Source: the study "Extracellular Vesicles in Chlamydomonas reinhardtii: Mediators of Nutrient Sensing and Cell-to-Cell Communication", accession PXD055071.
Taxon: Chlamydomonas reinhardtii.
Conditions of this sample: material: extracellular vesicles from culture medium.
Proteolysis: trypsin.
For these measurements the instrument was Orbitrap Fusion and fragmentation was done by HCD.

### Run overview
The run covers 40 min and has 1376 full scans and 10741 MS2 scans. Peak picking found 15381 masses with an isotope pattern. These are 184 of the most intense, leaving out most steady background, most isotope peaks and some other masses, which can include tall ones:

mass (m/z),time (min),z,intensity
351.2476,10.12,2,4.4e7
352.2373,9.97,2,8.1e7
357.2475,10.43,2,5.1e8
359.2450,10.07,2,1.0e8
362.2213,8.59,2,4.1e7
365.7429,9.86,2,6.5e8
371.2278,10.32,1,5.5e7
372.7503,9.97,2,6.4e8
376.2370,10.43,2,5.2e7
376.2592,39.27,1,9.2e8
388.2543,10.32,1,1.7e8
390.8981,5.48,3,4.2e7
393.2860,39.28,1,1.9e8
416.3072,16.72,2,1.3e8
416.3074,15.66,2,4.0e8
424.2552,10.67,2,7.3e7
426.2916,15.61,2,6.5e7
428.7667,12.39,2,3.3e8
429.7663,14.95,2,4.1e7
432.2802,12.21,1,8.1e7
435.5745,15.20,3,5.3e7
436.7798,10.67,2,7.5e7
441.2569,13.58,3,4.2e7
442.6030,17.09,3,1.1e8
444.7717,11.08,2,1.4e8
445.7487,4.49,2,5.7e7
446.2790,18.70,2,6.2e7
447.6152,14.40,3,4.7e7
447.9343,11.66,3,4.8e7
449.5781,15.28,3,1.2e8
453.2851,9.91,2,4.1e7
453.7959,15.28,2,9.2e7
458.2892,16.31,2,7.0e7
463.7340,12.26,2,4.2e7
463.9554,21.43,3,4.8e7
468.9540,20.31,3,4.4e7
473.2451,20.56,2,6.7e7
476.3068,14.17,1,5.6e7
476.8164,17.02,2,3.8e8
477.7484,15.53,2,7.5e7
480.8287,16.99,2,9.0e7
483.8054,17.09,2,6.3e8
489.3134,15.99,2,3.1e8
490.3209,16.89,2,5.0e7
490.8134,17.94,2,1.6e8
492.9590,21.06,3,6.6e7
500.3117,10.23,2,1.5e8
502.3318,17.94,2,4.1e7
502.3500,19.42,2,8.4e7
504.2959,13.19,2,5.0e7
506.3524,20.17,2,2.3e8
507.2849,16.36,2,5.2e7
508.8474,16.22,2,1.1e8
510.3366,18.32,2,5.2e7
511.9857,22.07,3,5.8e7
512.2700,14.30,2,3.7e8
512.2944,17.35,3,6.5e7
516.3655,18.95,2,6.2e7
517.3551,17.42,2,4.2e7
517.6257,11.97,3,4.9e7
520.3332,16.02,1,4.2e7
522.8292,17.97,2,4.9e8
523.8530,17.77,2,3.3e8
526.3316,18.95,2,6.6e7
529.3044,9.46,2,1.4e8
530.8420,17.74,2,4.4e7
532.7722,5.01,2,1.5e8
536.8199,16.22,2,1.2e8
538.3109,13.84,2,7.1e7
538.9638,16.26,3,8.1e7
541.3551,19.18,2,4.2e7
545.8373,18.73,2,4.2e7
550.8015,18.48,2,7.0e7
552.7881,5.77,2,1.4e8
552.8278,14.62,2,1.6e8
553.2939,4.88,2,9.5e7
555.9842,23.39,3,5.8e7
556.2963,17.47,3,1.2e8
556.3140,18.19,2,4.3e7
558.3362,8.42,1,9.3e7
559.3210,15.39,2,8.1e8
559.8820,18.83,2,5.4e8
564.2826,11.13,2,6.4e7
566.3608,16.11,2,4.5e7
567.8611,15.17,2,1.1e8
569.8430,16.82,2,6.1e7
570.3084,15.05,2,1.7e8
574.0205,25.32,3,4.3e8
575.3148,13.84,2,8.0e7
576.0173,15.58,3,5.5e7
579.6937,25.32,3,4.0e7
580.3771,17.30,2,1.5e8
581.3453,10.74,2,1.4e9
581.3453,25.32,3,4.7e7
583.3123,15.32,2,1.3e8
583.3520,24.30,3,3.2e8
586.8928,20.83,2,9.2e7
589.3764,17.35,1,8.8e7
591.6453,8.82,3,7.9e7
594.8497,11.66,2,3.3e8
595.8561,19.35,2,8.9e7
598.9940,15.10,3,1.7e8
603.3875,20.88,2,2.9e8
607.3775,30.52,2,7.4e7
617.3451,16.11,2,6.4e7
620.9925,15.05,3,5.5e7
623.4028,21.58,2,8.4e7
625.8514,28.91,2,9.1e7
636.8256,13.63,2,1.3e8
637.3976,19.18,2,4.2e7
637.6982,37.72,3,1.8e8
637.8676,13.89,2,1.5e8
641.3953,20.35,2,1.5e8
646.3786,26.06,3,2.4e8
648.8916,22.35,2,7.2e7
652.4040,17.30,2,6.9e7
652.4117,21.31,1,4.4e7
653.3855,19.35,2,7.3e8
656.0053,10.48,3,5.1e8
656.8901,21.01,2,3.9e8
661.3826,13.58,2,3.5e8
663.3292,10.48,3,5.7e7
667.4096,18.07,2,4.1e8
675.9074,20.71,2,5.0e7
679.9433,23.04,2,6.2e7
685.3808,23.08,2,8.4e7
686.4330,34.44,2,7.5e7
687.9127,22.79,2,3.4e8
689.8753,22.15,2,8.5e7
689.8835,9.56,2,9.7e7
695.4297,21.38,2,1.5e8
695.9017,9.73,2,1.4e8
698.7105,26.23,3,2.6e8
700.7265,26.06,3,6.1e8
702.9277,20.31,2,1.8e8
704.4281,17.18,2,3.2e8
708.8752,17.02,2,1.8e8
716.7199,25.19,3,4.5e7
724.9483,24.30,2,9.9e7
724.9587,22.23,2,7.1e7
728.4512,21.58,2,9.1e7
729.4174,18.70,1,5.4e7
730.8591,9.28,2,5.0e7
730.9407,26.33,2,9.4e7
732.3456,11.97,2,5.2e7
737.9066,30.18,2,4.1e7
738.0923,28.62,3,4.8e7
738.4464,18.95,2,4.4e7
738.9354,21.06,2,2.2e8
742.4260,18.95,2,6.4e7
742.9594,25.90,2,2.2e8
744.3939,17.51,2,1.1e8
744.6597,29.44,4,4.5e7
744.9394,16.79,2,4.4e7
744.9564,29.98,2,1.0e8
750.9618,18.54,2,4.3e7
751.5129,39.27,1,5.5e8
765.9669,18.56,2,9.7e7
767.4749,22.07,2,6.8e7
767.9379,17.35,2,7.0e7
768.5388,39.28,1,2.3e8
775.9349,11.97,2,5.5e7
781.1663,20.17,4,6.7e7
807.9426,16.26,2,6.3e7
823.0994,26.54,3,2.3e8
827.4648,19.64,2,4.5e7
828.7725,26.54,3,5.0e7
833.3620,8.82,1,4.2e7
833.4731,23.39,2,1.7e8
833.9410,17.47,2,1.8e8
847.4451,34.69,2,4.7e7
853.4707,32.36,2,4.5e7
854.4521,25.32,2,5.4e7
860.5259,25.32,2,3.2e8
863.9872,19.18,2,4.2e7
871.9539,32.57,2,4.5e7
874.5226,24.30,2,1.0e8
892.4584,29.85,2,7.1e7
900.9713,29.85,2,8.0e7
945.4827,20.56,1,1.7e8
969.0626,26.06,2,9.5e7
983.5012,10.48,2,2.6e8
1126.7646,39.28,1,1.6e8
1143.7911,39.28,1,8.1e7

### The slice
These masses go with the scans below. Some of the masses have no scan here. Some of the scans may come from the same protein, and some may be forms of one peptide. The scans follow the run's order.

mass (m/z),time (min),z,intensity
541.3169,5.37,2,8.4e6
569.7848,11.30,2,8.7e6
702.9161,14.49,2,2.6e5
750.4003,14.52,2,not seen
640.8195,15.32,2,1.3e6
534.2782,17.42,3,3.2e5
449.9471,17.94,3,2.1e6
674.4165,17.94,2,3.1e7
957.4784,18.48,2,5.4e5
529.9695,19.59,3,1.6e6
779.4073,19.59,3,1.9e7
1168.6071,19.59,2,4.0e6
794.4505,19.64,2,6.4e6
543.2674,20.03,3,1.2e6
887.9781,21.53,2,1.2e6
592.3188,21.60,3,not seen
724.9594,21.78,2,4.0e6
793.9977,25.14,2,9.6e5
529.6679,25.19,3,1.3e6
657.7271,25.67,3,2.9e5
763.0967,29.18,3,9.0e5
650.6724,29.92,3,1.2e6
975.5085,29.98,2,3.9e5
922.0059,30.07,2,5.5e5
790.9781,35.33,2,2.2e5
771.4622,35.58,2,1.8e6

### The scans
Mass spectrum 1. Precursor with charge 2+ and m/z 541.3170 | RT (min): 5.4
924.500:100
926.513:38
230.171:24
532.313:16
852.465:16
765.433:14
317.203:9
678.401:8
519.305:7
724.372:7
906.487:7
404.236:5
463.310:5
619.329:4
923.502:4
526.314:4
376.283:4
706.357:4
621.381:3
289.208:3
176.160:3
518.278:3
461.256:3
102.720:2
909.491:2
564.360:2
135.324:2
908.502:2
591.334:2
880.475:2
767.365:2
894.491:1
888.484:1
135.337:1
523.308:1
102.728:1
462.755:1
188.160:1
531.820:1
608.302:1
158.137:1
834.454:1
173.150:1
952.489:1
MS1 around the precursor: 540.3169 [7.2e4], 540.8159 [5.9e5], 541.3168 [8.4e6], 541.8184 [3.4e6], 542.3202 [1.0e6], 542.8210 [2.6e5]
Ion assignments: 376.283 -> y1+ +K(tmt); 463.310 -> y2+ +S; 564.360 -> y3+ +T; 621.381 -> y4+ +G; 678.401 -> y5+ +G; 765.433 -> y6+ +S; 317.203 -> b1+ +(tmt)-S; 404.236 -> b2+ +S; 461.256 -> b3+ +G; 518.278 -> b4+ +G; 619.329 -> b5+ +T; 706.357 -> b6+ +S; 289.208 -> a1+; 591.334 -> a5+; 532.313 -> prec-H2O++; 230.171 -> whole tag
Possible sequences:
1) (tmt)-SSGGTSK(tmt) (0.99)
From: Uncharacterized protein (CHLRE_18g750047v5, A0A2K3CNK7)

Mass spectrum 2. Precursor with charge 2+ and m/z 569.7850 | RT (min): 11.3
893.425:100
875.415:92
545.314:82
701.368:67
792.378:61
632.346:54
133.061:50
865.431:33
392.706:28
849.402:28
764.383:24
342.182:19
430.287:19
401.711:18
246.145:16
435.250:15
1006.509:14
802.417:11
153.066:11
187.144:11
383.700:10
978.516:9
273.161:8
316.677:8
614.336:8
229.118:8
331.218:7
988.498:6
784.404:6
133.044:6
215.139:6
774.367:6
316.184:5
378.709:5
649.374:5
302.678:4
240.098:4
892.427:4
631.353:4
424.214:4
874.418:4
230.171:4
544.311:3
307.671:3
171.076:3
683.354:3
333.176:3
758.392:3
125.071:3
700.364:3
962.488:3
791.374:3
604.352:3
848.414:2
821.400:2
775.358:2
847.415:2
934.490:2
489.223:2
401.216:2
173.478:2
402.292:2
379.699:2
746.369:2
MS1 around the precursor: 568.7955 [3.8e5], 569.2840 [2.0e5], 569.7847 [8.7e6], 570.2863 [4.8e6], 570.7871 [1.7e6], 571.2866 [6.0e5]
Ion assignments: 133.061 -> y1+ +N; 246.145 -> y2+ +L; 331.218 -> b1+ +(tmt)-T; 430.287 -> b2+ +V; 545.314 -> b3+ +D; 632.346 -> b4+ +S; 792.378 -> b5+ +C(cam); 893.425 -> b6+ +T; 1006.509 -> b7+ +L; 229.118 -> y2-NH3+; 614.336 -> b4-H2O+; 774.367 -> b5-H2O+; 875.415 -> b6-H2O+; 988.498 -> b7-H2O+; 402.292 -> a2+; 604.352 -> a4+; 764.383 -> a5+; 865.431 -> a6+; 978.516 -> a7+; 187.144 -> internal-TL-CO; 215.139 -> internal-TL; 133.044 -> imm. C(cam); 230.171 -> whole tag
Possible sequences:
1) (tmt)-TVDSC(cam)TLN (0.99)
From: Uncharacterized protein (CHLRE_18g750047v5, A0A2K3CNK7)

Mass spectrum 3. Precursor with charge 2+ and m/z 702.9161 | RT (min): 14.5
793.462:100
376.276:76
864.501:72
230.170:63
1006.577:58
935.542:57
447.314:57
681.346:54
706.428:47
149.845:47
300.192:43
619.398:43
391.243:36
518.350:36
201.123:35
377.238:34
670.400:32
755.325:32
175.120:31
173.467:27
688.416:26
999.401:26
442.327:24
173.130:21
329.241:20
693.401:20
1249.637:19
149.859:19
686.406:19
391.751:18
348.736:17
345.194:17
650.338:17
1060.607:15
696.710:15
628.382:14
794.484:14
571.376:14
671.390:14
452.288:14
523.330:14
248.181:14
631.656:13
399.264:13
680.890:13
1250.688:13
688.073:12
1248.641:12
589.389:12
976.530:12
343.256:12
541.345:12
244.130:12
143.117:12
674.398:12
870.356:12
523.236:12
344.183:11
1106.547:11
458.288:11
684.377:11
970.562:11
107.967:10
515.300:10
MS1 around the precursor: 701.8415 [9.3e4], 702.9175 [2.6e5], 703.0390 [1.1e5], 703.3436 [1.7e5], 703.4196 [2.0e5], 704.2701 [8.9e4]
Ion assignments: 376.276 -> y1+ +K(tmt); 447.314 -> y2+ +A; 518.350 -> y3+ +A; 619.398 -> y4+ +T; 706.428 -> y5+ +S; 793.462 -> y6+ +S; 864.501 -> y7+ +A; 935.542 -> y8+ +A; 1006.577 -> y9+ +A; 201.123 -> b2+ +SI; 300.192 -> b3+ +V; 399.264 -> b4+ +V; 688.416 -> y5-H2O+; 452.288 -> b5-H2O+; 523.330 -> b6-H2O+; 173.130 -> a2+; 244.130 -> internal-TAA; 230.170 -> whole tag
Possible sequences:
1) SIVVAAASSTAAK(tmt) (0.99)
From: Uncharacterized protein (CHLRE_18g750047v5, A0A2K3CNK7)

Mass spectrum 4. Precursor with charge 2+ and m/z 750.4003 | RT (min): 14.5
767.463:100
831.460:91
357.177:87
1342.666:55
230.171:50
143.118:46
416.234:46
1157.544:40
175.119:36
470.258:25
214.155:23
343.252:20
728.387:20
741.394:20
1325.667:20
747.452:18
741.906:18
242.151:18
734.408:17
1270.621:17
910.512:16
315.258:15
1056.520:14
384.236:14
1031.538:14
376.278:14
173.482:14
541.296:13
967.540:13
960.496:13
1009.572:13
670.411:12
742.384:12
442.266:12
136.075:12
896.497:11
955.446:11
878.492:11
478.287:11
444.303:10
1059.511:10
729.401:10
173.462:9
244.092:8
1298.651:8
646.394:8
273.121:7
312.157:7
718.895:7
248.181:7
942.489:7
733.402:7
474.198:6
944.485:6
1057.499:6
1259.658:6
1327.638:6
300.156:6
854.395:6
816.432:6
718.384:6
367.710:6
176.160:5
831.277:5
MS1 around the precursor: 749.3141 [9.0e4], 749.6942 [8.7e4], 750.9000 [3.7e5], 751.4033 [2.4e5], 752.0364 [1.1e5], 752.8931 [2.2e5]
Ion assignments: 175.119 -> y1+ +R; 854.395 -> y7+; 955.446 -> y8+ +T; 1157.544 -> y10+ +TT; 343.252 -> b1+ +(tmt)-L; 444.303 -> b2+ +T; 646.394 -> b4+ +TT; 747.452 -> b5+ +T; 910.512 -> b6+ +Y; 1009.572 -> b7+ +V; 1325.667 -> b10+ +SND; 273.121 -> y2-NH3+; 474.198 -> y4-NH3+; 315.258 -> a1+; 741.394 -> prec-H2O++; 136.075 -> imm. Y; 230.171 -> whole tag
Possible sequences:
1) (tmt)-LTTTTYVSNDR (0.99)
From: Uncharacterized protein (CHLRE_18g750047v5, A0A2K3CNK7)

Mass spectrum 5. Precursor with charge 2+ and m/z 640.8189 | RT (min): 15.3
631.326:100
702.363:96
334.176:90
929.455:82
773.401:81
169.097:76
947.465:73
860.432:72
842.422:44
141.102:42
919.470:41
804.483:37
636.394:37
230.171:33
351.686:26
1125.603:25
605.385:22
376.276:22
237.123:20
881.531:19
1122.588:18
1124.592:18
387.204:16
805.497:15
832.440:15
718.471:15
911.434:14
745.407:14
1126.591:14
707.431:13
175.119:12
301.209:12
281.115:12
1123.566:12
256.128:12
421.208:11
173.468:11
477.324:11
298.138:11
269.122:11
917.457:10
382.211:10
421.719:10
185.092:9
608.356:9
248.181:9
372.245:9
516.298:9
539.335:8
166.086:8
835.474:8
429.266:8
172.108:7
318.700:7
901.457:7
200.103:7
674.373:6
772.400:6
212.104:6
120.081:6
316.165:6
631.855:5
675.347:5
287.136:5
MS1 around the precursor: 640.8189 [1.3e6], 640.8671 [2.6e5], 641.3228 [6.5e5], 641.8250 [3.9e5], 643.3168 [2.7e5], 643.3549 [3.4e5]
Ion assignments: 166.086 -> y1+ +F; 237.123 -> y2+ +A; 334.176 -> y3+ +P; 421.208 -> y4+ +S; 301.209 -> b1+ +(tmt)-A; 372.245 -> b2+ +A; 429.266 -> b3+ +G; 516.298 -> b4+ +S; 631.326 -> b5+ +D; 702.363 -> b6+ +A; 773.401 -> b7+ +A; 860.432 -> b8+ +S; 947.465 -> b9+ +S; 316.165 -> y3-H2O+; 842.422 -> b8-H2O+; 929.455 -> b9-H2O+; 745.407 -> a7+; 832.440 -> a8+; 919.470 -> a9+; 141.102 -> internal-PA-CO; 169.097 -> internal-PA; 185.092 -> internal-SP; 256.128 -> internal-SPA; 120.081 -> imm. F; 230.171 -> whole tag
Possible sequences:
1) (tmt)-AAGSDAASSPAF (0.99)
From: Uncharacterized protein (CHLRE_18g750047v5, A0A2K3CNK7)

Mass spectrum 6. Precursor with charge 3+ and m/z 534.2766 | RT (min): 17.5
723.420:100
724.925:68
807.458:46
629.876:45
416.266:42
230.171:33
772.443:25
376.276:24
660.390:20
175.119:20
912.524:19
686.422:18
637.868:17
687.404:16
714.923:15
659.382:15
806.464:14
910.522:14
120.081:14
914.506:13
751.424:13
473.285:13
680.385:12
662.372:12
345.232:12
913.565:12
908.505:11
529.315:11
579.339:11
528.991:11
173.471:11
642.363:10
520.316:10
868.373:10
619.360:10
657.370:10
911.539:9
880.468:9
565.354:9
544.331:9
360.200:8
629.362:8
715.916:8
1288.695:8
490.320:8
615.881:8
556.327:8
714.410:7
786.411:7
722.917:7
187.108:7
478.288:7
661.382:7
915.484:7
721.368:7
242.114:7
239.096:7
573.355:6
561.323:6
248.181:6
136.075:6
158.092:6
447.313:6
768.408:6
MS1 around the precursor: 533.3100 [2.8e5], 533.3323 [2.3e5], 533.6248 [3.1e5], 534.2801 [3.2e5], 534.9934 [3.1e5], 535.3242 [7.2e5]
Ion assignments: 175.119 -> y1+ +R; 360.200 -> y3+ +NA; 473.285 -> y4+ +L; 721.368 -> y6+ +TM(ox); 478.288 -> b2+ +(tmt)-TF; 579.339 -> b3+ +T; 680.385 -> b4+ +T; 751.424 -> b5+ +A; 880.468 -> b6+ +E; 158.092 -> y1-NH3+; 556.327 -> y5-CH4SO+; 657.370 -> y6-CH4SO+; 786.411 -> y7-CH4SO+; 561.323 -> b3-H2O+; 662.372 -> b4-H2O+; 120.081 -> imm. F; 230.171 -> whole tag
Possible sequences:
1) (tmt)-TFTTAETM(ox)LNAR (0.90)
From: Glucose-6-phosphate isomerase (CHLRE_03g175400v5, A8IE23)

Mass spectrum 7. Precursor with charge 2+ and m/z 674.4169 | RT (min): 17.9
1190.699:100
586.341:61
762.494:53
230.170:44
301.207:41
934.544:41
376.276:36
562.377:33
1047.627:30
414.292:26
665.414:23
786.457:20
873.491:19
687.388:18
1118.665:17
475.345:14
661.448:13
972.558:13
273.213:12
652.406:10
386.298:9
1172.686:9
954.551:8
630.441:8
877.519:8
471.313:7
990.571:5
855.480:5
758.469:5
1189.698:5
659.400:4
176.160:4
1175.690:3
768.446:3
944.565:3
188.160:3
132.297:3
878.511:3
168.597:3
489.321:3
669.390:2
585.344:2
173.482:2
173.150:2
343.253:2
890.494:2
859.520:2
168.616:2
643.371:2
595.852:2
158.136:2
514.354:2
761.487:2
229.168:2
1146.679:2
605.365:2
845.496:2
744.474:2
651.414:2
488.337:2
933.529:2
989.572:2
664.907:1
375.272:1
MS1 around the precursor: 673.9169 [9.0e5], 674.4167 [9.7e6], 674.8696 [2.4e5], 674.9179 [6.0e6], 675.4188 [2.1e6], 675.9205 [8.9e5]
Ion assignments: 376.276 -> y1+ +K(tmt); 475.345 -> y2+ +V; 562.377 -> y3+ +S; 661.448 -> y4+ +V; 762.494 -> y5+ +T; 877.519 -> y6+ +D; 934.544 -> y7+ +G; 1047.627 -> y8+ +I; 301.207 -> b1+ +(tmt)-A; 414.292 -> b2+ +I; 471.313 -> b3+ +G; 586.341 -> b4+ +D; 687.388 -> b5+ +T; 786.457 -> b6+ +V; 873.491 -> b7+ +S; 972.558 -> b8+ +V; 768.446 -> b6-H2O+; 855.480 -> b7-H2O+; 954.551 -> b8-H2O+; 273.213 -> a1+; 386.298 -> a2+; 845.496 -> a7+; 944.565 -> a8+; 665.414 -> prec-H2O++; 230.170 -> whole tag
Possible sequences:
1) (tmt)-AIGDTVSVK(tmt) (0.99)
From: Uncharacterized protein (CHLRE_18g750047v5, A0A2K3CNK7)

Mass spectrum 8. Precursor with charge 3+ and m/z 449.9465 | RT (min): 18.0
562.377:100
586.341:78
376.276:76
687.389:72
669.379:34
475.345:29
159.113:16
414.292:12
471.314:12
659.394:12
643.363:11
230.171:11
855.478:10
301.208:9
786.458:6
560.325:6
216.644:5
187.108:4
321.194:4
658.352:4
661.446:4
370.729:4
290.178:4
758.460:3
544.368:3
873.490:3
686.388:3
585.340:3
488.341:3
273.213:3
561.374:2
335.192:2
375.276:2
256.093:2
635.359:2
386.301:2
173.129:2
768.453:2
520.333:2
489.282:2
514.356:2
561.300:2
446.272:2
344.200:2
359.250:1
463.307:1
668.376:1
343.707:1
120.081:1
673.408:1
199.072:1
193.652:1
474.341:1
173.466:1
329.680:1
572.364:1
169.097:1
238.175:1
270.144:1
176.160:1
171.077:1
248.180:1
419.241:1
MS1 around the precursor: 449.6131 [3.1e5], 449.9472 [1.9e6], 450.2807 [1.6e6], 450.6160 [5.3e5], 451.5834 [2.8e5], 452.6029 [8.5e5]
Same neutral mass as scan 7, in a different charge state and at about the same time. Recurring here: scan 7's b4+, b5+, b6+, b7+, y1+, y2+, y3+ and y4+.
Ion assignments: 376.276 -> y1+ +K(tmt); 475.345 -> y2+ +V; 238.175 -> y2++; 562.377 -> y3+ +S; 661.446 -> y4+ +V; 301.208 -> b1+ +(tmt)-A; 414.292 -> b2+ +I; 471.314 -> b3+ +G; 586.341 -> b4+ +D; 687.389 -> b5+ +T; 786.458 -> b6+ +V; 873.490 -> b7+ +S; 359.250 -> y1-NH3+; 544.368 -> y3-H2O+; 669.379 -> b5-H2O+; 768.453 -> b6-H2O+; 855.478 -> b7-H2O+; 273.213 -> a1+; 386.301 -> a2+; 659.394 -> a5+; 758.460 -> a6+; 159.113 -> internal-VS-CO; 169.097 -> internal-VS-H2O; 187.108 -> internal-VS; 230.171 -> whole tag
Possible sequences:
1) (tmt)-AIGDTVSVK(tmt) (0.99)
From: Uncharacterized protein (CHLRE_18g750047v5, A0A2K3CNK7)

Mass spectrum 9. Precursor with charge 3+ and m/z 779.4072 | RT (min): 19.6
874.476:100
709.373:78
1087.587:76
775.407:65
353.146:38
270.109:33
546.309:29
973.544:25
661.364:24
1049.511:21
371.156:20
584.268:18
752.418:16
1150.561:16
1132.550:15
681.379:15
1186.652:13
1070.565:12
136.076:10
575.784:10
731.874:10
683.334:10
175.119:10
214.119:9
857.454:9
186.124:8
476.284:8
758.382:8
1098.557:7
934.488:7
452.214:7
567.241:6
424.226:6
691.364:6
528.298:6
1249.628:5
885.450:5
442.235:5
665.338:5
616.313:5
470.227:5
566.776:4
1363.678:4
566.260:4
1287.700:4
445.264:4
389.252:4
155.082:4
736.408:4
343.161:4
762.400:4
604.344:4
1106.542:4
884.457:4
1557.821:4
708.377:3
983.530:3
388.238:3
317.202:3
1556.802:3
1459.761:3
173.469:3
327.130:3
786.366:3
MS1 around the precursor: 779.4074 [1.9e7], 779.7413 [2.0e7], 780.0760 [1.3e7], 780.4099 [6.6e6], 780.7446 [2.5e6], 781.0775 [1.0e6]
Ion assignments: 175.119 -> y1+ +R; 389.252 -> y3+ +TL; 476.284 -> y4+ +S; 604.344 -> y5+ +Q; 661.364 -> y6+ +G; 775.407 -> y7+ +N; 874.476 -> y8+ +V; 973.544 -> y9+ +V; 1087.587 -> y10+ +N; 1186.652 -> y11+ +V; 1287.700 -> y12+ +T; 1459.761 -> y14+ +GD; 1556.802 -> y15+ +P; 317.202 -> b1+ +(tmt)-S; 388.238 -> b2+ +A; 445.264 -> b3+ +G; 546.309 -> b4+ +T; 709.373 -> b5+ +Y; 934.488 -> b8+ +APG; 1049.511 -> b9+ +D; 1150.561 -> b10+ +T; 1249.628 -> b11+ +V; 1363.678 -> b12+ +N; 186.124 -> y3-H2O++; 758.382 -> y7-NH3+; 857.454 -> y8-NH3+; 1070.565 -> y10-NH3+; 528.298 -> b4-H2O+; 691.364 -> b5-H2O+; 762.400 -> b6-H2O+; 1132.550 -> b10-H2O+; 681.379 -> a5+; 155.082 -> internal-PG; 214.119 -> internal-VN; 270.109 -> internal-PGD; 371.156 -> internal-PGDT; 470.227 -> internal-PGDTV; 584.268 -> internal-PGDTVN; 136.076 -> imm. Y
Possible sequences:
1) (tmt)-SAGTYAPGDTVNVVNGQSTLR (0.99)
From: Uncharacterized protein (CHLRE_18g750047v5, A0A2K3CNK7)

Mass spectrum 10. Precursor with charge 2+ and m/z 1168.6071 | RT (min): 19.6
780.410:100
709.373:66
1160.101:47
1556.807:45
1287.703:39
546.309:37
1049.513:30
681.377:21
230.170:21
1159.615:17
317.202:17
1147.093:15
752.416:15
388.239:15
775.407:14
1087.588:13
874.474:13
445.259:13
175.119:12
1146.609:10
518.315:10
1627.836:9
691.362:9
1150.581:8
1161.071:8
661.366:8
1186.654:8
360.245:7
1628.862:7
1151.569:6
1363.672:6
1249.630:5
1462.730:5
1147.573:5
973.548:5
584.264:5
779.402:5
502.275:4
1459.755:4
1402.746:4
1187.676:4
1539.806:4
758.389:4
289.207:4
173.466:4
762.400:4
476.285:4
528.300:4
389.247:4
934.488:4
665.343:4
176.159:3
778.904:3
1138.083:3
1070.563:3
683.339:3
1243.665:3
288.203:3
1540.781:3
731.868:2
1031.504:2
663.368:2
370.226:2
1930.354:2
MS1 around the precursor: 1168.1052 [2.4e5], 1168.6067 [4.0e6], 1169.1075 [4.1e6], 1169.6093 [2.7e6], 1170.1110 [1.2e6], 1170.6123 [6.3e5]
The same neutral mass as scan 9, in a different charge state and at about the same time. Shared peaks include that scan's y7+, y8+, y9+, y10+, y11+, y12+, y14+ and y15+.
Ion assignments: 175.119 -> y1+ +R; 288.203 -> y2+ +L; 389.247 -> y3+ +T; 476.285 -> y4+ +S; 661.366 -> y6+ +GQ; 775.407 -> y7+ +N; 874.474 -> y8+ +V; 973.548 -> y9+ +V; 1087.588 -> y10+ +N; 1186.654 -> y11+ +V; 1287.703 -> y12+ +T; 1402.746 -> y13+ +D; 1459.755 -> y14+ +G; 1556.807 -> y15+ +P; 778.904 -> y15++; 1627.836 -> y16+ +A; 317.202 -> b1+ +(tmt)-S; 388.239 -> b2+ +A; 445.259 -> b3+ +G; 546.309 -> b4+ +T; 709.373 -> b5+ +Y; 780.410 -> b6+ +A; 934.488 -> b8+ +PG; 1049.513 -> b9+ +D; 1249.630 -> b11+ +TV; 1363.672 -> b12+ +N; 1462.730 -> b13+ +V; 758.389 -> y7-NH3+; 1070.563 -> y10-NH3+; 370.226 -> b2-H2O+; 528.300 -> b4-H2O+; 691.362 -> b5-H2O+; 762.400 -> b6-H2O+; 1031.504 -> b9-H2O+; 289.207 -> a1+; 360.245 -> a2+; 518.315 -> a4+; 681.377 -> a5+; 752.416 -> a6+; 1159.615 -> prec-H2O++; 1160.101 -> prec-NH3++; 584.264 -> internal-PGDTVN; 230.170 -> whole tag; 779.402 -> y15++ 13C
Possible sequences:
1) (tmt)-SAGTYAPGDTVNVVNGQSTLR (0.99)
From: Uncharacterized protein (CHLRE_18g750047v5, A0A2K3CNK7)

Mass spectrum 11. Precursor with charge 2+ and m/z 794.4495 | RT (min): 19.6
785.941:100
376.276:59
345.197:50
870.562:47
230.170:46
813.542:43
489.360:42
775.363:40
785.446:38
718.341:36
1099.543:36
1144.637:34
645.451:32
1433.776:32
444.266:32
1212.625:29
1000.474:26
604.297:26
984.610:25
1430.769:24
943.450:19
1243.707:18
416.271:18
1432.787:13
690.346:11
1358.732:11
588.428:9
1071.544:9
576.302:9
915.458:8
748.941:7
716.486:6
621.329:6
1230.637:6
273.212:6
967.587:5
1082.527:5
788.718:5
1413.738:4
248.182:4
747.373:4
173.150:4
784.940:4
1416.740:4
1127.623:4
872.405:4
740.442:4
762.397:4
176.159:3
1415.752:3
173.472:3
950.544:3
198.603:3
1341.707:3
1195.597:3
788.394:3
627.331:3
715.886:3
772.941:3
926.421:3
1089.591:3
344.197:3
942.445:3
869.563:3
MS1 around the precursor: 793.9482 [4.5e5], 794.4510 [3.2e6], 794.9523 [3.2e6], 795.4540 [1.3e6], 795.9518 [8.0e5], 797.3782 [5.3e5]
Ion assignments: 376.276 -> y1+ +K(tmt); 489.360 -> y2+ +L; 588.428 -> y3+ +V; 645.451 -> y4+ +G; 716.486 -> y5+ +A; 813.542 -> y6+ +P; 870.562 -> y7+ +G; 984.610 -> y8+ +N; 1144.637 -> y9+ +C(cam); 1243.707 -> y10+ +V; 345.197 -> b1+ +(tmt)-D; 444.266 -> b2+ +V; 604.297 -> b3+ +C(cam); 718.341 -> b4+ +N; 775.363 -> b5+ +G; 943.450 -> b7+ +PA; 1000.474 -> b8+ +G; 1099.543 -> b9+ +V; 1212.625 -> b10+ +L; 967.587 -> y8-NH3+; 926.421 -> b7-NH3+; 1195.597 -> b10-NH3+; 416.271 -> a2+; 576.302 -> a3+; 690.346 -> a4+; 915.458 -> a7+; 1071.544 -> a9+; 785.446 -> prec-H2O++; 785.941 -> prec-NH3++; 230.170 -> whole tag
Possible sequences:
1) (tmt)-DVC(cam)NGPAGVLK(tmt) (0.99)
From: Pherophorin domain-containing protein (CHLRE_02g095150v5, A0A2K3E1Y4)

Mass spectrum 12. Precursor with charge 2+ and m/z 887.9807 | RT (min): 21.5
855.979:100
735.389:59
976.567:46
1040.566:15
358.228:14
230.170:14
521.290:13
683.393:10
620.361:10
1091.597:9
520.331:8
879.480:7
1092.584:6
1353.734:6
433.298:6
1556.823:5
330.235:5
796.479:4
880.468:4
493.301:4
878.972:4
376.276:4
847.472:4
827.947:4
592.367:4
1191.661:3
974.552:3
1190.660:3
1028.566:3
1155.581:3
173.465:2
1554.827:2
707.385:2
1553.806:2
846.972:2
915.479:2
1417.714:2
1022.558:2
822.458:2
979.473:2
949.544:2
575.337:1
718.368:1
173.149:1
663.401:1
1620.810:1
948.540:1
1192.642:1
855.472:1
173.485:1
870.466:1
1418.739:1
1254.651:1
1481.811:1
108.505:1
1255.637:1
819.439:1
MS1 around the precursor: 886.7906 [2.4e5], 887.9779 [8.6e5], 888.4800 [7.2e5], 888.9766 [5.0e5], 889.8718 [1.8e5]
Ion assignments: 376.276 -> y1+ +K(tmt); 433.298 -> y2+ +G; 520.331 -> y3+ +S; 683.393 -> y4+ +Y; 796.479 -> y5+ +I; 1040.566 -> y7+ +PM(ox); 1155.581 -> y8+ +D; 1254.651 -> y9+ +V; 1417.714 -> y10+ +Y; 358.228 -> b1+ +(tmt)-Q; 521.290 -> b2+ +Y; 620.361 -> b3+ +V; 735.389 -> b4+ +D; 979.473 -> b6+ +PM(ox); 1255.637 -> b8+ +IY; 976.567 -> y7-CH4SO+; 1022.558 -> y7-H2O+; 1091.597 -> y8-CH4SO+; 1190.660 -> y9-CH4SO+; 1353.734 -> y10-CH4SO+; 718.368 -> b4-NH3+; 915.479 -> b6-CH4SO+; 1028.566 -> b7-CH4SO+; 330.235 -> a1+; 493.301 -> a2+; 592.367 -> a3+; 855.979 -> prec-CH4SO++; 878.972 -> prec-H2O++; 230.170 -> whole tag; 879.480 -> prec-H2O++ 13C; 1191.661 -> y9-CH4SO+ 13C
Possible sequences:
1) (tmt)-QYVDPM(ox)IYSGK(tmt) (0.99)
From: Pherophorin domain-containing protein (CHLRE_02g095150v5, A0A2K3E1Y4)

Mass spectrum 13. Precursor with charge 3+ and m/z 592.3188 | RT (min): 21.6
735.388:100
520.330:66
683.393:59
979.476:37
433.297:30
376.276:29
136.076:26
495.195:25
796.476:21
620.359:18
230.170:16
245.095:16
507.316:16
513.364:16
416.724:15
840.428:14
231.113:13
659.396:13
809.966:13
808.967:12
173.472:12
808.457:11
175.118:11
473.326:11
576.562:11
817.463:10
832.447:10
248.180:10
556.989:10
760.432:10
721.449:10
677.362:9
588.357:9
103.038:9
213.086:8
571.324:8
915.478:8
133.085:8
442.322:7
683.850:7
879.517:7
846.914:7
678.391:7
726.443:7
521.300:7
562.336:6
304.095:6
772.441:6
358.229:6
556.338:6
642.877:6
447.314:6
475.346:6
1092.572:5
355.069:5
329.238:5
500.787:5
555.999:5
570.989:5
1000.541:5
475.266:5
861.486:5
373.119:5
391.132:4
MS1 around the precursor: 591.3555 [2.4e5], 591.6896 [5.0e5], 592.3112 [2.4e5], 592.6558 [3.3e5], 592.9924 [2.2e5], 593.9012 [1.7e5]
The same neutral mass as scan 12, at another charge and at about the same time. The peaks in common include that scan's b3+, b4+, b6+, y1+, y2+, y3+, y4+ and y5+.
Ion assignments: 376.276 -> y1+ +K(tmt); 433.297 -> y2+ +G; 520.330 -> y3+ +S; 683.393 -> y4+ +Y; 796.476 -> y5+ +I; 358.229 -> b1+ +(tmt)-Q; 620.359 -> b3+ +YV; 735.388 -> b4+ +D; 832.447 -> b5+ +P; 979.476 -> b6+ +M(ox); 879.517 -> y6-CH4SO+; 915.478 -> b6-CH4SO+; 570.989 -> prec-CH4SO+++; 213.086 -> internal-DP; 245.095 -> internal-PM(ox); 136.076 -> imm. Y; 230.170 -> whole tag; 571.324 -> prec-CH4SO+++ 13C
Possible sequences:
1) (tmt)-QYVDPM(ox)IYSGK(tmt) (0.99)
From: Pherophorin domain-containing protein (CHLRE_02g095150v5, A0A2K3E1Y4)

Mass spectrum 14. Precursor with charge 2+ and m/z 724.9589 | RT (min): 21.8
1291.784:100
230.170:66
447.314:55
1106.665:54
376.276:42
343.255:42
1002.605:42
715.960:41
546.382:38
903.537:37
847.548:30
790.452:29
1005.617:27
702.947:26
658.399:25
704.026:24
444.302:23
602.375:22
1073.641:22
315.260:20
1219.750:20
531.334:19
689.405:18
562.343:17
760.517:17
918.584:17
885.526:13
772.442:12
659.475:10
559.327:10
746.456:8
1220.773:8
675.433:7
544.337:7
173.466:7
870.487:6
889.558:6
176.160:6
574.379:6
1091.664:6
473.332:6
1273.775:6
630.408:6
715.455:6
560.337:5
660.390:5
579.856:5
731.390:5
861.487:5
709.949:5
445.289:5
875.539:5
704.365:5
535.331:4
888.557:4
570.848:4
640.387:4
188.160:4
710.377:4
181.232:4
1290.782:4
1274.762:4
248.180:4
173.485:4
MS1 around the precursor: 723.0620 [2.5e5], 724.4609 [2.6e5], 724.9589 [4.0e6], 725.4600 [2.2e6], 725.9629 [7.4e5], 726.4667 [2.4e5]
Ion assignments: 376.276 -> y1+ +K(tmt); 447.314 -> y2+ +A; 546.382 -> y3+ +V; 760.517 -> y5+ +TI; 847.548 -> y6+ +S; 918.584 -> y7+ +A; 1005.617 -> y8+ +S; 1106.665 -> y9+ +T; 343.255 -> b1+ +(tmt)-L; 444.302 -> b2+ +T; 531.334 -> b3+ +S; 602.375 -> b4+ +A; 689.405 -> b5+ +S; 790.452 -> b6+ +T; 903.537 -> b7+ +I; 1002.605 -> b8+ +V; 1073.641 -> b9+ +A; 772.442 -> b6-H2O+; 885.526 -> b7-H2O+; 315.260 -> a1+; 574.379 -> a4+; 875.539 -> a7+; 715.960 -> prec-H2O++; 230.170 -> whole tag
Possible sequences:
1) (tmt)-LTSASTIVAK(tmt) (0.99)
From: Uncharacterized protein (CHLRE_18g750047v5, A0A2K3CNK7)

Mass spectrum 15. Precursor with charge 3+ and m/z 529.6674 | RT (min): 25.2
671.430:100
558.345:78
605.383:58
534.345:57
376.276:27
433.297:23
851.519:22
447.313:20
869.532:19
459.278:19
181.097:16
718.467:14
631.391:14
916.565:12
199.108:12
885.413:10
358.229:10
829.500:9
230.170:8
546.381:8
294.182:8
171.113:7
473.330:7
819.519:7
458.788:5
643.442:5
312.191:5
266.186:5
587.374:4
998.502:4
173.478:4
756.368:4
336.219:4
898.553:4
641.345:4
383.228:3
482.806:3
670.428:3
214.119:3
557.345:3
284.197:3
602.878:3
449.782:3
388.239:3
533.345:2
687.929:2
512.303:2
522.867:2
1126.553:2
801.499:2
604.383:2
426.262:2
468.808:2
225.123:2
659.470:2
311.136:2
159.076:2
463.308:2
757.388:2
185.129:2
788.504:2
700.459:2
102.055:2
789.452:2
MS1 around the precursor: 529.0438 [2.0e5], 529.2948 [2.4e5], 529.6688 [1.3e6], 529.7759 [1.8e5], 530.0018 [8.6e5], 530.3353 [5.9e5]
Ion assignments: 376.276 -> y1+ +K(tmt); 447.313 -> y2+ +A; 534.345 -> y3+ +S; 605.383 -> y4+ +A; 718.467 -> y5+ +I; 819.519 -> y6+ +T; 916.565 -> y7+ +P; 458.788 -> y7++; 388.239 -> b2+ +(tmt)-SA; 459.278 -> b3+ +A; 558.345 -> b4+ +V; 671.430 -> b5+ +I; 869.532 -> b7+ +PT; 587.374 -> y4-H2O+; 700.459 -> y5-H2O+; 801.499 -> y6-H2O+; 898.553 -> y7-H2O+; 449.782 -> y7-H2O++; 851.519 -> b7-H2O+; 159.076 -> internal-AS; 171.113 -> internal-AV; 181.097 -> internal-PT-H2O; 185.129 -> internal-IA; 199.108 -> internal-PT; 284.197 -> internal-AVI; 294.182 -> internal-IPT-H2O; 312.191 -> internal-IPT; 383.228 -> internal-PTIA; 230.170 -> whole tag
Possible sequences:
1) (tmt)-SAAVIPTIASAK(tmt) (0.99)
From: Uncharacterized protein (CHLRE_18g750047v5, A0A2K3CNK7)

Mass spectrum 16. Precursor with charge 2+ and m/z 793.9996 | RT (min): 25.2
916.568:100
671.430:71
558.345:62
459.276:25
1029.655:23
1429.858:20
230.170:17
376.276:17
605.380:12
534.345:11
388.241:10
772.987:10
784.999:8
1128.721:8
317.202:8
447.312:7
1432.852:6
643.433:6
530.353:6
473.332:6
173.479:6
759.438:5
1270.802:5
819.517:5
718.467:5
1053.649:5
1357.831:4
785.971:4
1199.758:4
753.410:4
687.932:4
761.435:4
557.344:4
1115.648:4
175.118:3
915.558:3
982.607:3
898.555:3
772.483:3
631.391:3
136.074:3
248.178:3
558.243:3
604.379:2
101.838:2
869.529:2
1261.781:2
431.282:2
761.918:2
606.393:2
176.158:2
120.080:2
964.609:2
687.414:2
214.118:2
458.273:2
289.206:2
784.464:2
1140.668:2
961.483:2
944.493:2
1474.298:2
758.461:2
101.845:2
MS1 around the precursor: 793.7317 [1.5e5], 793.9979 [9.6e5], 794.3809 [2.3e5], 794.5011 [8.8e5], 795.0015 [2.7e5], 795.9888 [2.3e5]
Same neutral mass as scan 15, at another charge and at about the same time. Recurring here: that scan's b7+, y1+, y2+, y3+, y4+, y5+, y6+ and y7+.
Ion assignments: 376.276 -> y1+ +K(tmt); 447.312 -> y2+ +A; 534.345 -> y3+ +S; 605.380 -> y4+ +A; 718.467 -> y5+ +I; 819.517 -> y6+ +T; 916.568 -> y7+ +P; 1029.655 -> y8+ +I; 1128.721 -> y9+ +V; 1199.758 -> y10+ +A; 1270.802 -> y11+ +A; 317.202 -> b1+ +(tmt)-S; 388.241 -> b2+ +A; 459.276 -> b3+ +A; 558.345 -> b4+ +V; 671.430 -> b5+ +I; 869.529 -> b7+ +PT; 982.607 -> b8+ +I; 1053.649 -> b9+ +A; 898.555 -> y7-H2O+; 964.609 -> b8-H2O+; 289.206 -> a1+; 431.282 -> a3+; 530.353 -> a4+; 643.433 -> a5+; 784.999 -> prec-H2O++; 230.170 -> whole tag
Possible sequences:
1) (tmt)-SAAVIPTIASAK(tmt) (0.99)
From: Uncharacterized protein (CHLRE_18g750047v5, A0A2K3CNK7)

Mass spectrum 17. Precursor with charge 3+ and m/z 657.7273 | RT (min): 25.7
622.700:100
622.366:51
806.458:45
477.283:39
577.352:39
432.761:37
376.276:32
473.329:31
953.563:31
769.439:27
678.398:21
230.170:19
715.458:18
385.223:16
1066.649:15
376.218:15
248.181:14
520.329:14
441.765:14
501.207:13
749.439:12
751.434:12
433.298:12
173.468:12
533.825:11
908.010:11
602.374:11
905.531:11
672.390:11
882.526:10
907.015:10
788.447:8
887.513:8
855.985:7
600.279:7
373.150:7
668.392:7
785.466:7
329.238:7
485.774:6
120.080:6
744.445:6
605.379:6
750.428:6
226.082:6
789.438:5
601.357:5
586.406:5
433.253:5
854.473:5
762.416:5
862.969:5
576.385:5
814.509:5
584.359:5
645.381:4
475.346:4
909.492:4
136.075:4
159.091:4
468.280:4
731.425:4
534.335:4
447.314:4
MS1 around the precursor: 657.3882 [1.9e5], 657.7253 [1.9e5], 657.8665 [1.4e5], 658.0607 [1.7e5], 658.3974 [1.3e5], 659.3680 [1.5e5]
Ion assignments: 376.276 -> y1+ +K(tmt); 433.298 -> y2+ +G; 520.329 -> y3+ +S; 577.352 -> y4+ +G; 678.398 -> y5+ +T; 749.439 -> y6+ +A; 806.458 -> y7+ +G; 905.531 -> y8+ +V; 329.238 -> b1+ +(tmt)-V; 668.392 -> b5+; 769.439 -> b6+ +T; 882.526 -> b7+ +I; 953.563 -> b8+ +A; 1066.649 -> b9+ +L; 731.425 -> y6-H2O+; 788.447 -> y7-H2O+; 789.438 -> y7-NH3+; 887.513 -> y8-H2O+; 751.434 -> b6-H2O+; 230.170 -> whole tag
Possible sequences:
1) (tmt)-VPGGQTIALVGATGSGK(tmt) (0.99)
From: ATP-binding cassette half-transporter cadmium sensitive 1 (Cds1, Q6VTH1)

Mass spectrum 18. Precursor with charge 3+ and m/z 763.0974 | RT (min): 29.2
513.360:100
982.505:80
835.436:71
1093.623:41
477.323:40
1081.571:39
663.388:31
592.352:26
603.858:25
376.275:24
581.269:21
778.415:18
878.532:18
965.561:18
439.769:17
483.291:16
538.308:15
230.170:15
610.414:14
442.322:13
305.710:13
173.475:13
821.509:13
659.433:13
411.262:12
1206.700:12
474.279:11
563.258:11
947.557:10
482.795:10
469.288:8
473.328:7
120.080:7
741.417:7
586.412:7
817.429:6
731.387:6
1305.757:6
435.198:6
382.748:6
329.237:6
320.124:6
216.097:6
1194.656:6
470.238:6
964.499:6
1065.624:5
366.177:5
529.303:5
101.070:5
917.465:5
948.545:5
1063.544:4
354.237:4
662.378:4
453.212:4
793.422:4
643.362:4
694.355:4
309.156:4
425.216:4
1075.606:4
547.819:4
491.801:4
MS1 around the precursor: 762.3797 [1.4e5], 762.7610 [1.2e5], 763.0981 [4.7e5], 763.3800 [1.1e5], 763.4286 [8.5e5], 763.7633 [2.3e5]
Ion assignments: 376.275 -> y1+ +K(tmt); 477.323 -> y2+ +T; 592.352 -> y3+ +D; 663.388 -> y4+ +A; 778.415 -> y5+ +D; 835.436 -> y6+ +G; 982.505 -> y7+ +F; 1081.571 -> y8+ +V; 1194.656 -> y9+ +I; 329.237 -> b1+ +(tmt)-V; 442.322 -> b2+ +L; 513.360 -> b3+ +A; 610.414 -> b4+ +P; 821.509 -> b7+ +PGG; 878.532 -> b8+ +G; 965.561 -> b9+ +S; 1093.623 -> b10+ +Q; 1206.700 -> b11+ +I; 817.429 -> y6-H2O+; 964.499 -> y7-H2O+; 947.557 -> b9-H2O+; 1075.606 -> b10-H2O+; 1065.624 -> a10+; 216.097 -> internal-SQ; 309.156 -> internal-PPGG; 320.124 -> internal-FGD; 366.177 -> internal-PPGGG; 453.212 -> internal-PPGGGS; 101.070 -> imm. Q; 120.080 -> imm. F; 230.170 -> whole tag
Possible sequences:
1) (tmt)-VLAPPGGGSQIVFGDADTK(tmt) (0.99)
From: SAP domain-containing protein (CHLRE_09g394065v5, A8J0A0)

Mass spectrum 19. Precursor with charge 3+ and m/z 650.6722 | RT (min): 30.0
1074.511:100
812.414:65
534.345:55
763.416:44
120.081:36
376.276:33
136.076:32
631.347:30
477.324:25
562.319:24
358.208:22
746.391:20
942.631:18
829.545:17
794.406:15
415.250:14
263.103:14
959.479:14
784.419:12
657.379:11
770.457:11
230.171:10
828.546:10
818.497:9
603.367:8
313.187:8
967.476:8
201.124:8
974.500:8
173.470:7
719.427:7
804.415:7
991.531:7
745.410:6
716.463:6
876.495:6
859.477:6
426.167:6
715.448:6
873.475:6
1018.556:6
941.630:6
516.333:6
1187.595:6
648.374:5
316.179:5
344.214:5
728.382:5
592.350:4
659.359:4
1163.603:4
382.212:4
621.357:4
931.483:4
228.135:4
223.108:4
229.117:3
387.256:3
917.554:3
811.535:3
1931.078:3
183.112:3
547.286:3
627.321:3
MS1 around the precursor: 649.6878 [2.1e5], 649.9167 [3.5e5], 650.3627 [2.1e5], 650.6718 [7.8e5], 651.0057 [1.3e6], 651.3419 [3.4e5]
Ion assignments: 376.276 -> y1+ +K(tmt); 477.324 -> y2+ +T; 534.345 -> y3+ +G; 763.416 -> y5+ +NN(deam); 382.212 -> y5++; 876.495 -> y6+ +L; 991.531 -> y7+ +D; 344.214 -> b1+ +(tmt)-N; 415.250 -> b2+ +A; 562.319 -> b3+ +F; 812.414 -> b5+ +SY; 959.479 -> b6+ +F; 1074.511 -> b7+ +D; 1187.595 -> b8+ +L; 516.333 -> y3-H2O+; 745.410 -> y5-H2O+; 746.391 -> y5-NH3+; 859.477 -> y6-NH3+; 974.500 -> y7-NH3+; 794.406 -> b5-H2O+; 387.256 -> a2+; 784.419 -> a5+; 931.483 -> a6+; 201.124 -> internal-DL-CO; 228.135 -> internal-LN; 229.117 -> internal-DL; 263.103 -> internal-FD; 426.167 -> internal-YFD; 120.081 -> imm. F; 136.076 -> imm. Y; 230.171 -> whole tag
Possible sequences:
1) (tmt)-NAFSYFDLNN(deam)GTK(tmt) (0.98)
From: Uncharacterized protein (CHLRE_18g750047v5, A0A2K3CNK7)

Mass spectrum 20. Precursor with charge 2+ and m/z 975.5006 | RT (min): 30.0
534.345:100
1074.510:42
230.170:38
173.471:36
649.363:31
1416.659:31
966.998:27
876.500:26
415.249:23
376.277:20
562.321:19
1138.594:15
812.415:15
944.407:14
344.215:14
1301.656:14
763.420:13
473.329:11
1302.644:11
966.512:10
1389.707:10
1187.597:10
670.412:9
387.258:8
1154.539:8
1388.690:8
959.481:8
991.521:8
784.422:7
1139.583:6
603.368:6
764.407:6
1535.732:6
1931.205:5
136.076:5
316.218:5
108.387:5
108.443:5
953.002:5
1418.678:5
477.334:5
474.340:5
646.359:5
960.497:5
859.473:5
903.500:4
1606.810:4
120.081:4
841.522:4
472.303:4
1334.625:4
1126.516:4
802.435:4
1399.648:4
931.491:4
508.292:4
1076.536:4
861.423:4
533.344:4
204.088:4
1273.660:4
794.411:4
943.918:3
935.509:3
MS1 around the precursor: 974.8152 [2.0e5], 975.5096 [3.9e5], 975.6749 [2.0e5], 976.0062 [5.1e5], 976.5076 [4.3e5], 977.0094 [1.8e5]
Same neutral mass as scan 19, in a different charge state and at about the same time. The peaks in common include that scan's b6+, b7+, b8+, y1+, y3+, y5+, y6+ and y7+.
Ion assignments: 376.277 -> y1+ +K(tmt); 534.345 -> y3+ +GT; 763.420 -> y5+ +NN(deam); 876.500 -> y6+ +L; 991.521 -> y7+ +D; 1138.594 -> y8+ +F; 1388.690 -> y10+ +SY; 1535.732 -> y11+ +F; 1606.810 -> y12+ +A; 344.215 -> b1+ +(tmt)-N; 415.249 -> b2+ +A; 562.321 -> b3+ +F; 649.363 -> b4+ +S; 812.415 -> b5+ +Y; 959.481 -> b6+ +F; 1074.510 -> b7+ +D; 1187.597 -> b8+ +L; 1301.656 -> b9+ +N; 1416.659 -> b10+ +N(deam); 859.473 -> y6-NH3+; 794.411 -> b5-H2O+; 1399.648 -> b10-NH3+; 316.218 -> a1+; 387.258 -> a2+; 784.422 -> a5+; 931.491 -> a6+; 966.512 -> prec-H2O++; 966.998 -> prec-NH3++; 120.081 -> imm. F; 136.076 -> imm. Y; 230.170 -> whole tag
Possible sequences:
1) (tmt)-NAFSYFDLNN(deam)GTK(tmt) (0.99)
From: Uncharacterized protein (CHLRE_18g750047v5, A0A2K3CNK7)

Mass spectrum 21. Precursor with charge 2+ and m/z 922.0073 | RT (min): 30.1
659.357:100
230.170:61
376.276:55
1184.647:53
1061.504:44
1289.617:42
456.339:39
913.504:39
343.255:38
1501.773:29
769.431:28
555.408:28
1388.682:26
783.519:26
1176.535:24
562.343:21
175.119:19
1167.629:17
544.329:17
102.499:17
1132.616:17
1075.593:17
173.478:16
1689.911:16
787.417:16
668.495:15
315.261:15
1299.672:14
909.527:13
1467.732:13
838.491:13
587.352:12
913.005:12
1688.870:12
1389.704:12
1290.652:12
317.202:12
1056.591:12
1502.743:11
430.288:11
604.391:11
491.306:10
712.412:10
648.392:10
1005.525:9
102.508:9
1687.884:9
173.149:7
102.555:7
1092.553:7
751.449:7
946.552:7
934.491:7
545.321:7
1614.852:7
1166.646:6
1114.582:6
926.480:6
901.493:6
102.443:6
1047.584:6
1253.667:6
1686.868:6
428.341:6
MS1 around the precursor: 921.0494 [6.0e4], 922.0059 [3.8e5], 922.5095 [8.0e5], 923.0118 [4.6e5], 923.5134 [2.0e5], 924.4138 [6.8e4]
Ion assignments: 376.276 -> y1+ +K(tmt); 491.306 -> y2+ +D; 604.391 -> y3+ +I; 751.449 -> y4+ +F; 838.491 -> y5+ +S; 909.527 -> y6+ +A; 1056.591 -> y7+ +F; 1184.647 -> y8+ +Q; 1299.672 -> y9+ +N(deam); 317.202 -> b1+ +(tmt)-S; 430.288 -> b2+ +L; 544.329 -> b3+ +N; 659.357 -> b4+ +N(deam); 787.417 -> b5+ +Q; 934.491 -> b6+ +F; 1005.525 -> b7+ +A; 1092.553 -> b8+ +S; 1467.732 -> b11+ +FID; 587.352 -> y3-NH3+; 1166.646 -> y8-H2O+; 1167.629 -> y8-NH3+; 913.005 -> prec-H2O++; 913.504 -> prec-NH3++; 230.170 -> whole tag
Possible sequences:
1) (tmt)-SLNN(deam)QFASFIDK(tmt) (0.98)
From: Keratin, type II cytoskeletal 1 (KRT1, P04264, Homo sapiens) (or a close relative), a common contaminant

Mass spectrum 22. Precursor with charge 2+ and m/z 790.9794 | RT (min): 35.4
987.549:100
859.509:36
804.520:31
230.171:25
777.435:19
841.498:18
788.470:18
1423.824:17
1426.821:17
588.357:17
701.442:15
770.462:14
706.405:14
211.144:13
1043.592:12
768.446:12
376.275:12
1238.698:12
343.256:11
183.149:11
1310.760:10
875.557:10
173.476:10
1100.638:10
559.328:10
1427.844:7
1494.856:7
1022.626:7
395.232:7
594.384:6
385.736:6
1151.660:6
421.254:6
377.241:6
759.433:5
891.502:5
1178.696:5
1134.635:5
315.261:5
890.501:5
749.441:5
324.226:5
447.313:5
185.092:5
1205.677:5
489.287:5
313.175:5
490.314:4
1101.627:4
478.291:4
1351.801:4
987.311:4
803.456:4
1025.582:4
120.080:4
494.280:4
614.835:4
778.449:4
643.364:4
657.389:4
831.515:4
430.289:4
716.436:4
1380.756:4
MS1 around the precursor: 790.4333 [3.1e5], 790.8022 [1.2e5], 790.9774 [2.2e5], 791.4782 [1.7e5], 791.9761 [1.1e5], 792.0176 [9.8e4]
Ion assignments: 376.275 -> y1+ +K(tmt); 447.313 -> y2+ +A; 594.384 -> y3+ +F; 804.520 -> y5+ +PL; 875.557 -> y6+ +A; 1022.626 -> y7+ +F; 1151.660 -> y8+ +E; 1238.698 -> y9+ +S; 343.256 -> b1+ +(tmt)-L; 430.289 -> b2+ +S; 559.328 -> b3+ +E; 706.405 -> b4+ +F; 777.435 -> b5+ +A; 1134.635 -> b8+ +PLF; 1205.677 -> b9+ +A; 759.433 -> b5-H2O+; 315.261 -> a1+; 749.441 -> a5+; 120.080 -> imm. F; 230.171 -> whole tag
Possible sequences:
1) (tmt)-LSEFAPLFAK(tmt) (0.99)
From: TOG domain-containing protein (CHLRE_03g149800v5, A0A2K3DVM6)

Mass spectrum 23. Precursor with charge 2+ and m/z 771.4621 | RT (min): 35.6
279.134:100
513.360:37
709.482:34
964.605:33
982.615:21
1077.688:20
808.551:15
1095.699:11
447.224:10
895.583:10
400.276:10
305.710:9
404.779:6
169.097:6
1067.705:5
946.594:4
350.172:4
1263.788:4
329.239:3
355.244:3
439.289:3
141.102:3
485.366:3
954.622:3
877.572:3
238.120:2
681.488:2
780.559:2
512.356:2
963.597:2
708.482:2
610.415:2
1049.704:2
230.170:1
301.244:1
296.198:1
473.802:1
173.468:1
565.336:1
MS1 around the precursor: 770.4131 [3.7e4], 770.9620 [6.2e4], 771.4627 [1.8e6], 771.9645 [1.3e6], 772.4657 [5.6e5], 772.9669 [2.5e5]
Ion assignments: 279.134 -> y2+ +PY; 350.172 -> y3+ +A; 447.224 -> y4+ +P; 329.239 -> b1+ +(tmt)-V; 400.276 -> b2+ +A; 513.360 -> b3+ +L; 610.415 -> b4+ +P; 709.482 -> b5+ +V; 808.551 -> b6+ +V; 895.583 -> b7+ +S; 982.615 -> b8+ +S; 1095.699 -> b9+ +I; 1263.788 -> b11+ +PA; 877.572 -> b7-H2O+; 964.605 -> b8-H2O+; 1077.688 -> b9-H2O+; 301.244 -> a1+; 485.366 -> a3+; 681.488 -> a5+; 780.559 -> a6+; 954.622 -> a8+; 1067.705 -> a9+; 141.102 -> internal-PA-CO; 169.097 -> internal-PA; 296.198 -> internal-PVV; 230.170 -> whole tag
Possible sequences:
1) (tmt)-VALPVVSSIPAPY (0.99)
From: Uncharacterized protein (CHLRE_18g750047v5, A0A2K3CNK7)

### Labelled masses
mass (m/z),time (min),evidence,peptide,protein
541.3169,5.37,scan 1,(tmt)-SSGGTSK(tmt),Uncharacterized protein (A0A2K3CNK7)
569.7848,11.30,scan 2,(tmt)-TVDSC(cam)TLN,Uncharacterized protein (A0A2K3CNK7)
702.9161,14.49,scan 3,SIVVAAASSTAAK(tmt),Uncharacterized protein (A0A2K3CNK7)
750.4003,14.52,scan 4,(tmt)-LTTTTYVSNDR,Uncharacterized protein (A0A2K3CNK7)
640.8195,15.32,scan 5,(tmt)-AAGSDAASSPAF,Uncharacterized protein (A0A2K3CNK7)
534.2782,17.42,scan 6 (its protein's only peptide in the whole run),(tmt)-TFTTAETM(ox)LNAR,Glucose-6-phosphate isomerase (A8IE23) (rests on one peptide)
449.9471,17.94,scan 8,(tmt)-AIGDTVSVK(tmt),Uncharacterized protein (A0A2K3CNK7)
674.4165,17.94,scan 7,(tmt)-AIGDTVSVK(tmt),Uncharacterized protein (A0A2K3CNK7)
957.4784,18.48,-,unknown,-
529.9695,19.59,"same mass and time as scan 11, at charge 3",(tmt)-DVC(cam)NGPAGVLK(tmt),Pherophorin domain-containing protein (A0A2K3E1Y4)
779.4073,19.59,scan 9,(tmt)-SAGTYAPGDTVNVVNGQSTLR,Uncharacterized protein (A0A2K3CNK7)
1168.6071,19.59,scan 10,(tmt)-SAGTYAPGDTVNVVNGQSTLR,Uncharacterized protein (A0A2K3CNK7)
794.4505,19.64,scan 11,(tmt)-DVC(cam)NGPAGVLK(tmt),Pherophorin domain-containing protein (A0A2K3E1Y4)
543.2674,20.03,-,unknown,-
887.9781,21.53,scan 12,(tmt)-QYVDPM(ox)IYSGK(tmt),Pherophorin domain-containing protein (A0A2K3E1Y4)
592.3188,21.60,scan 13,(tmt)-QYVDPM(ox)IYSGK(tmt),Pherophorin domain-containing protein (A0A2K3E1Y4)
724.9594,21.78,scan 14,(tmt)-LTSASTIVAK(tmt),Uncharacterized protein (A0A2K3CNK7)
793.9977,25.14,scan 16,(tmt)-SAAVIPTIASAK(tmt),Uncharacterized protein (A0A2K3CNK7)
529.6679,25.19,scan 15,(tmt)-SAAVIPTIASAK(tmt),Uncharacterized protein (A0A2K3CNK7)
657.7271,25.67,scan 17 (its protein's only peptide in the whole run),(tmt)-VPGGQTIALVGATGSGK(tmt),Cds1 (rests on one peptide)
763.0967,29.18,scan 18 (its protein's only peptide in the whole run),(tmt)-VLAPPGGGSQIVFGDADTK(tmt),SAP domain-containing protein (A8J0A0) (rests on one peptide)
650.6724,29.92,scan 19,(tmt)-NAFSYFDLNN(deam)GTK(tmt),Uncharacterized protein (A0A2K3CNK7)
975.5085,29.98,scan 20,(tmt)-NAFSYFDLNN(deam)GTK(tmt),Uncharacterized protein (A0A2K3CNK7)
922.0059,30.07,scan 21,(tmt)-SLNN(deam)QFASFIDK(tmt),"KRT1 of Homo sapiens (or a close relative), a contaminant"
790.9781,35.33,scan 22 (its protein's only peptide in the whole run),(tmt)-LSEFAPLFAK(tmt),TOG domain-containing protein (A0A2K3DVM6) (rests on one peptide)
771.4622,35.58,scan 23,(tmt)-VALPVVSSIPAPY,Uncharacterized protein (A0A2K3CNK7)

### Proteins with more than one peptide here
- Scans 1, 2, 3, 4, 5, 7, 8, 9, 10, 14, 15, 16, 19, 20 and 23: 11 peptides of Uncharacterized protein (CHLRE_18g750047v5, A0A2K3CNK7). These scans cover residues 59-71, 200-220, 462-474, 482-494, 626-634, 850-861, 880-889, 935-945, 1014-1028 and 1175-1186 of its 4534 residues.
- Scans 11, 12 and 13: 2 peptides of Pherophorin domain-containing protein (CHLRE_02g095150v5, A0A2K3E1Y4). These scans cover residues 91-101 and 200-210 of its 1094 residues.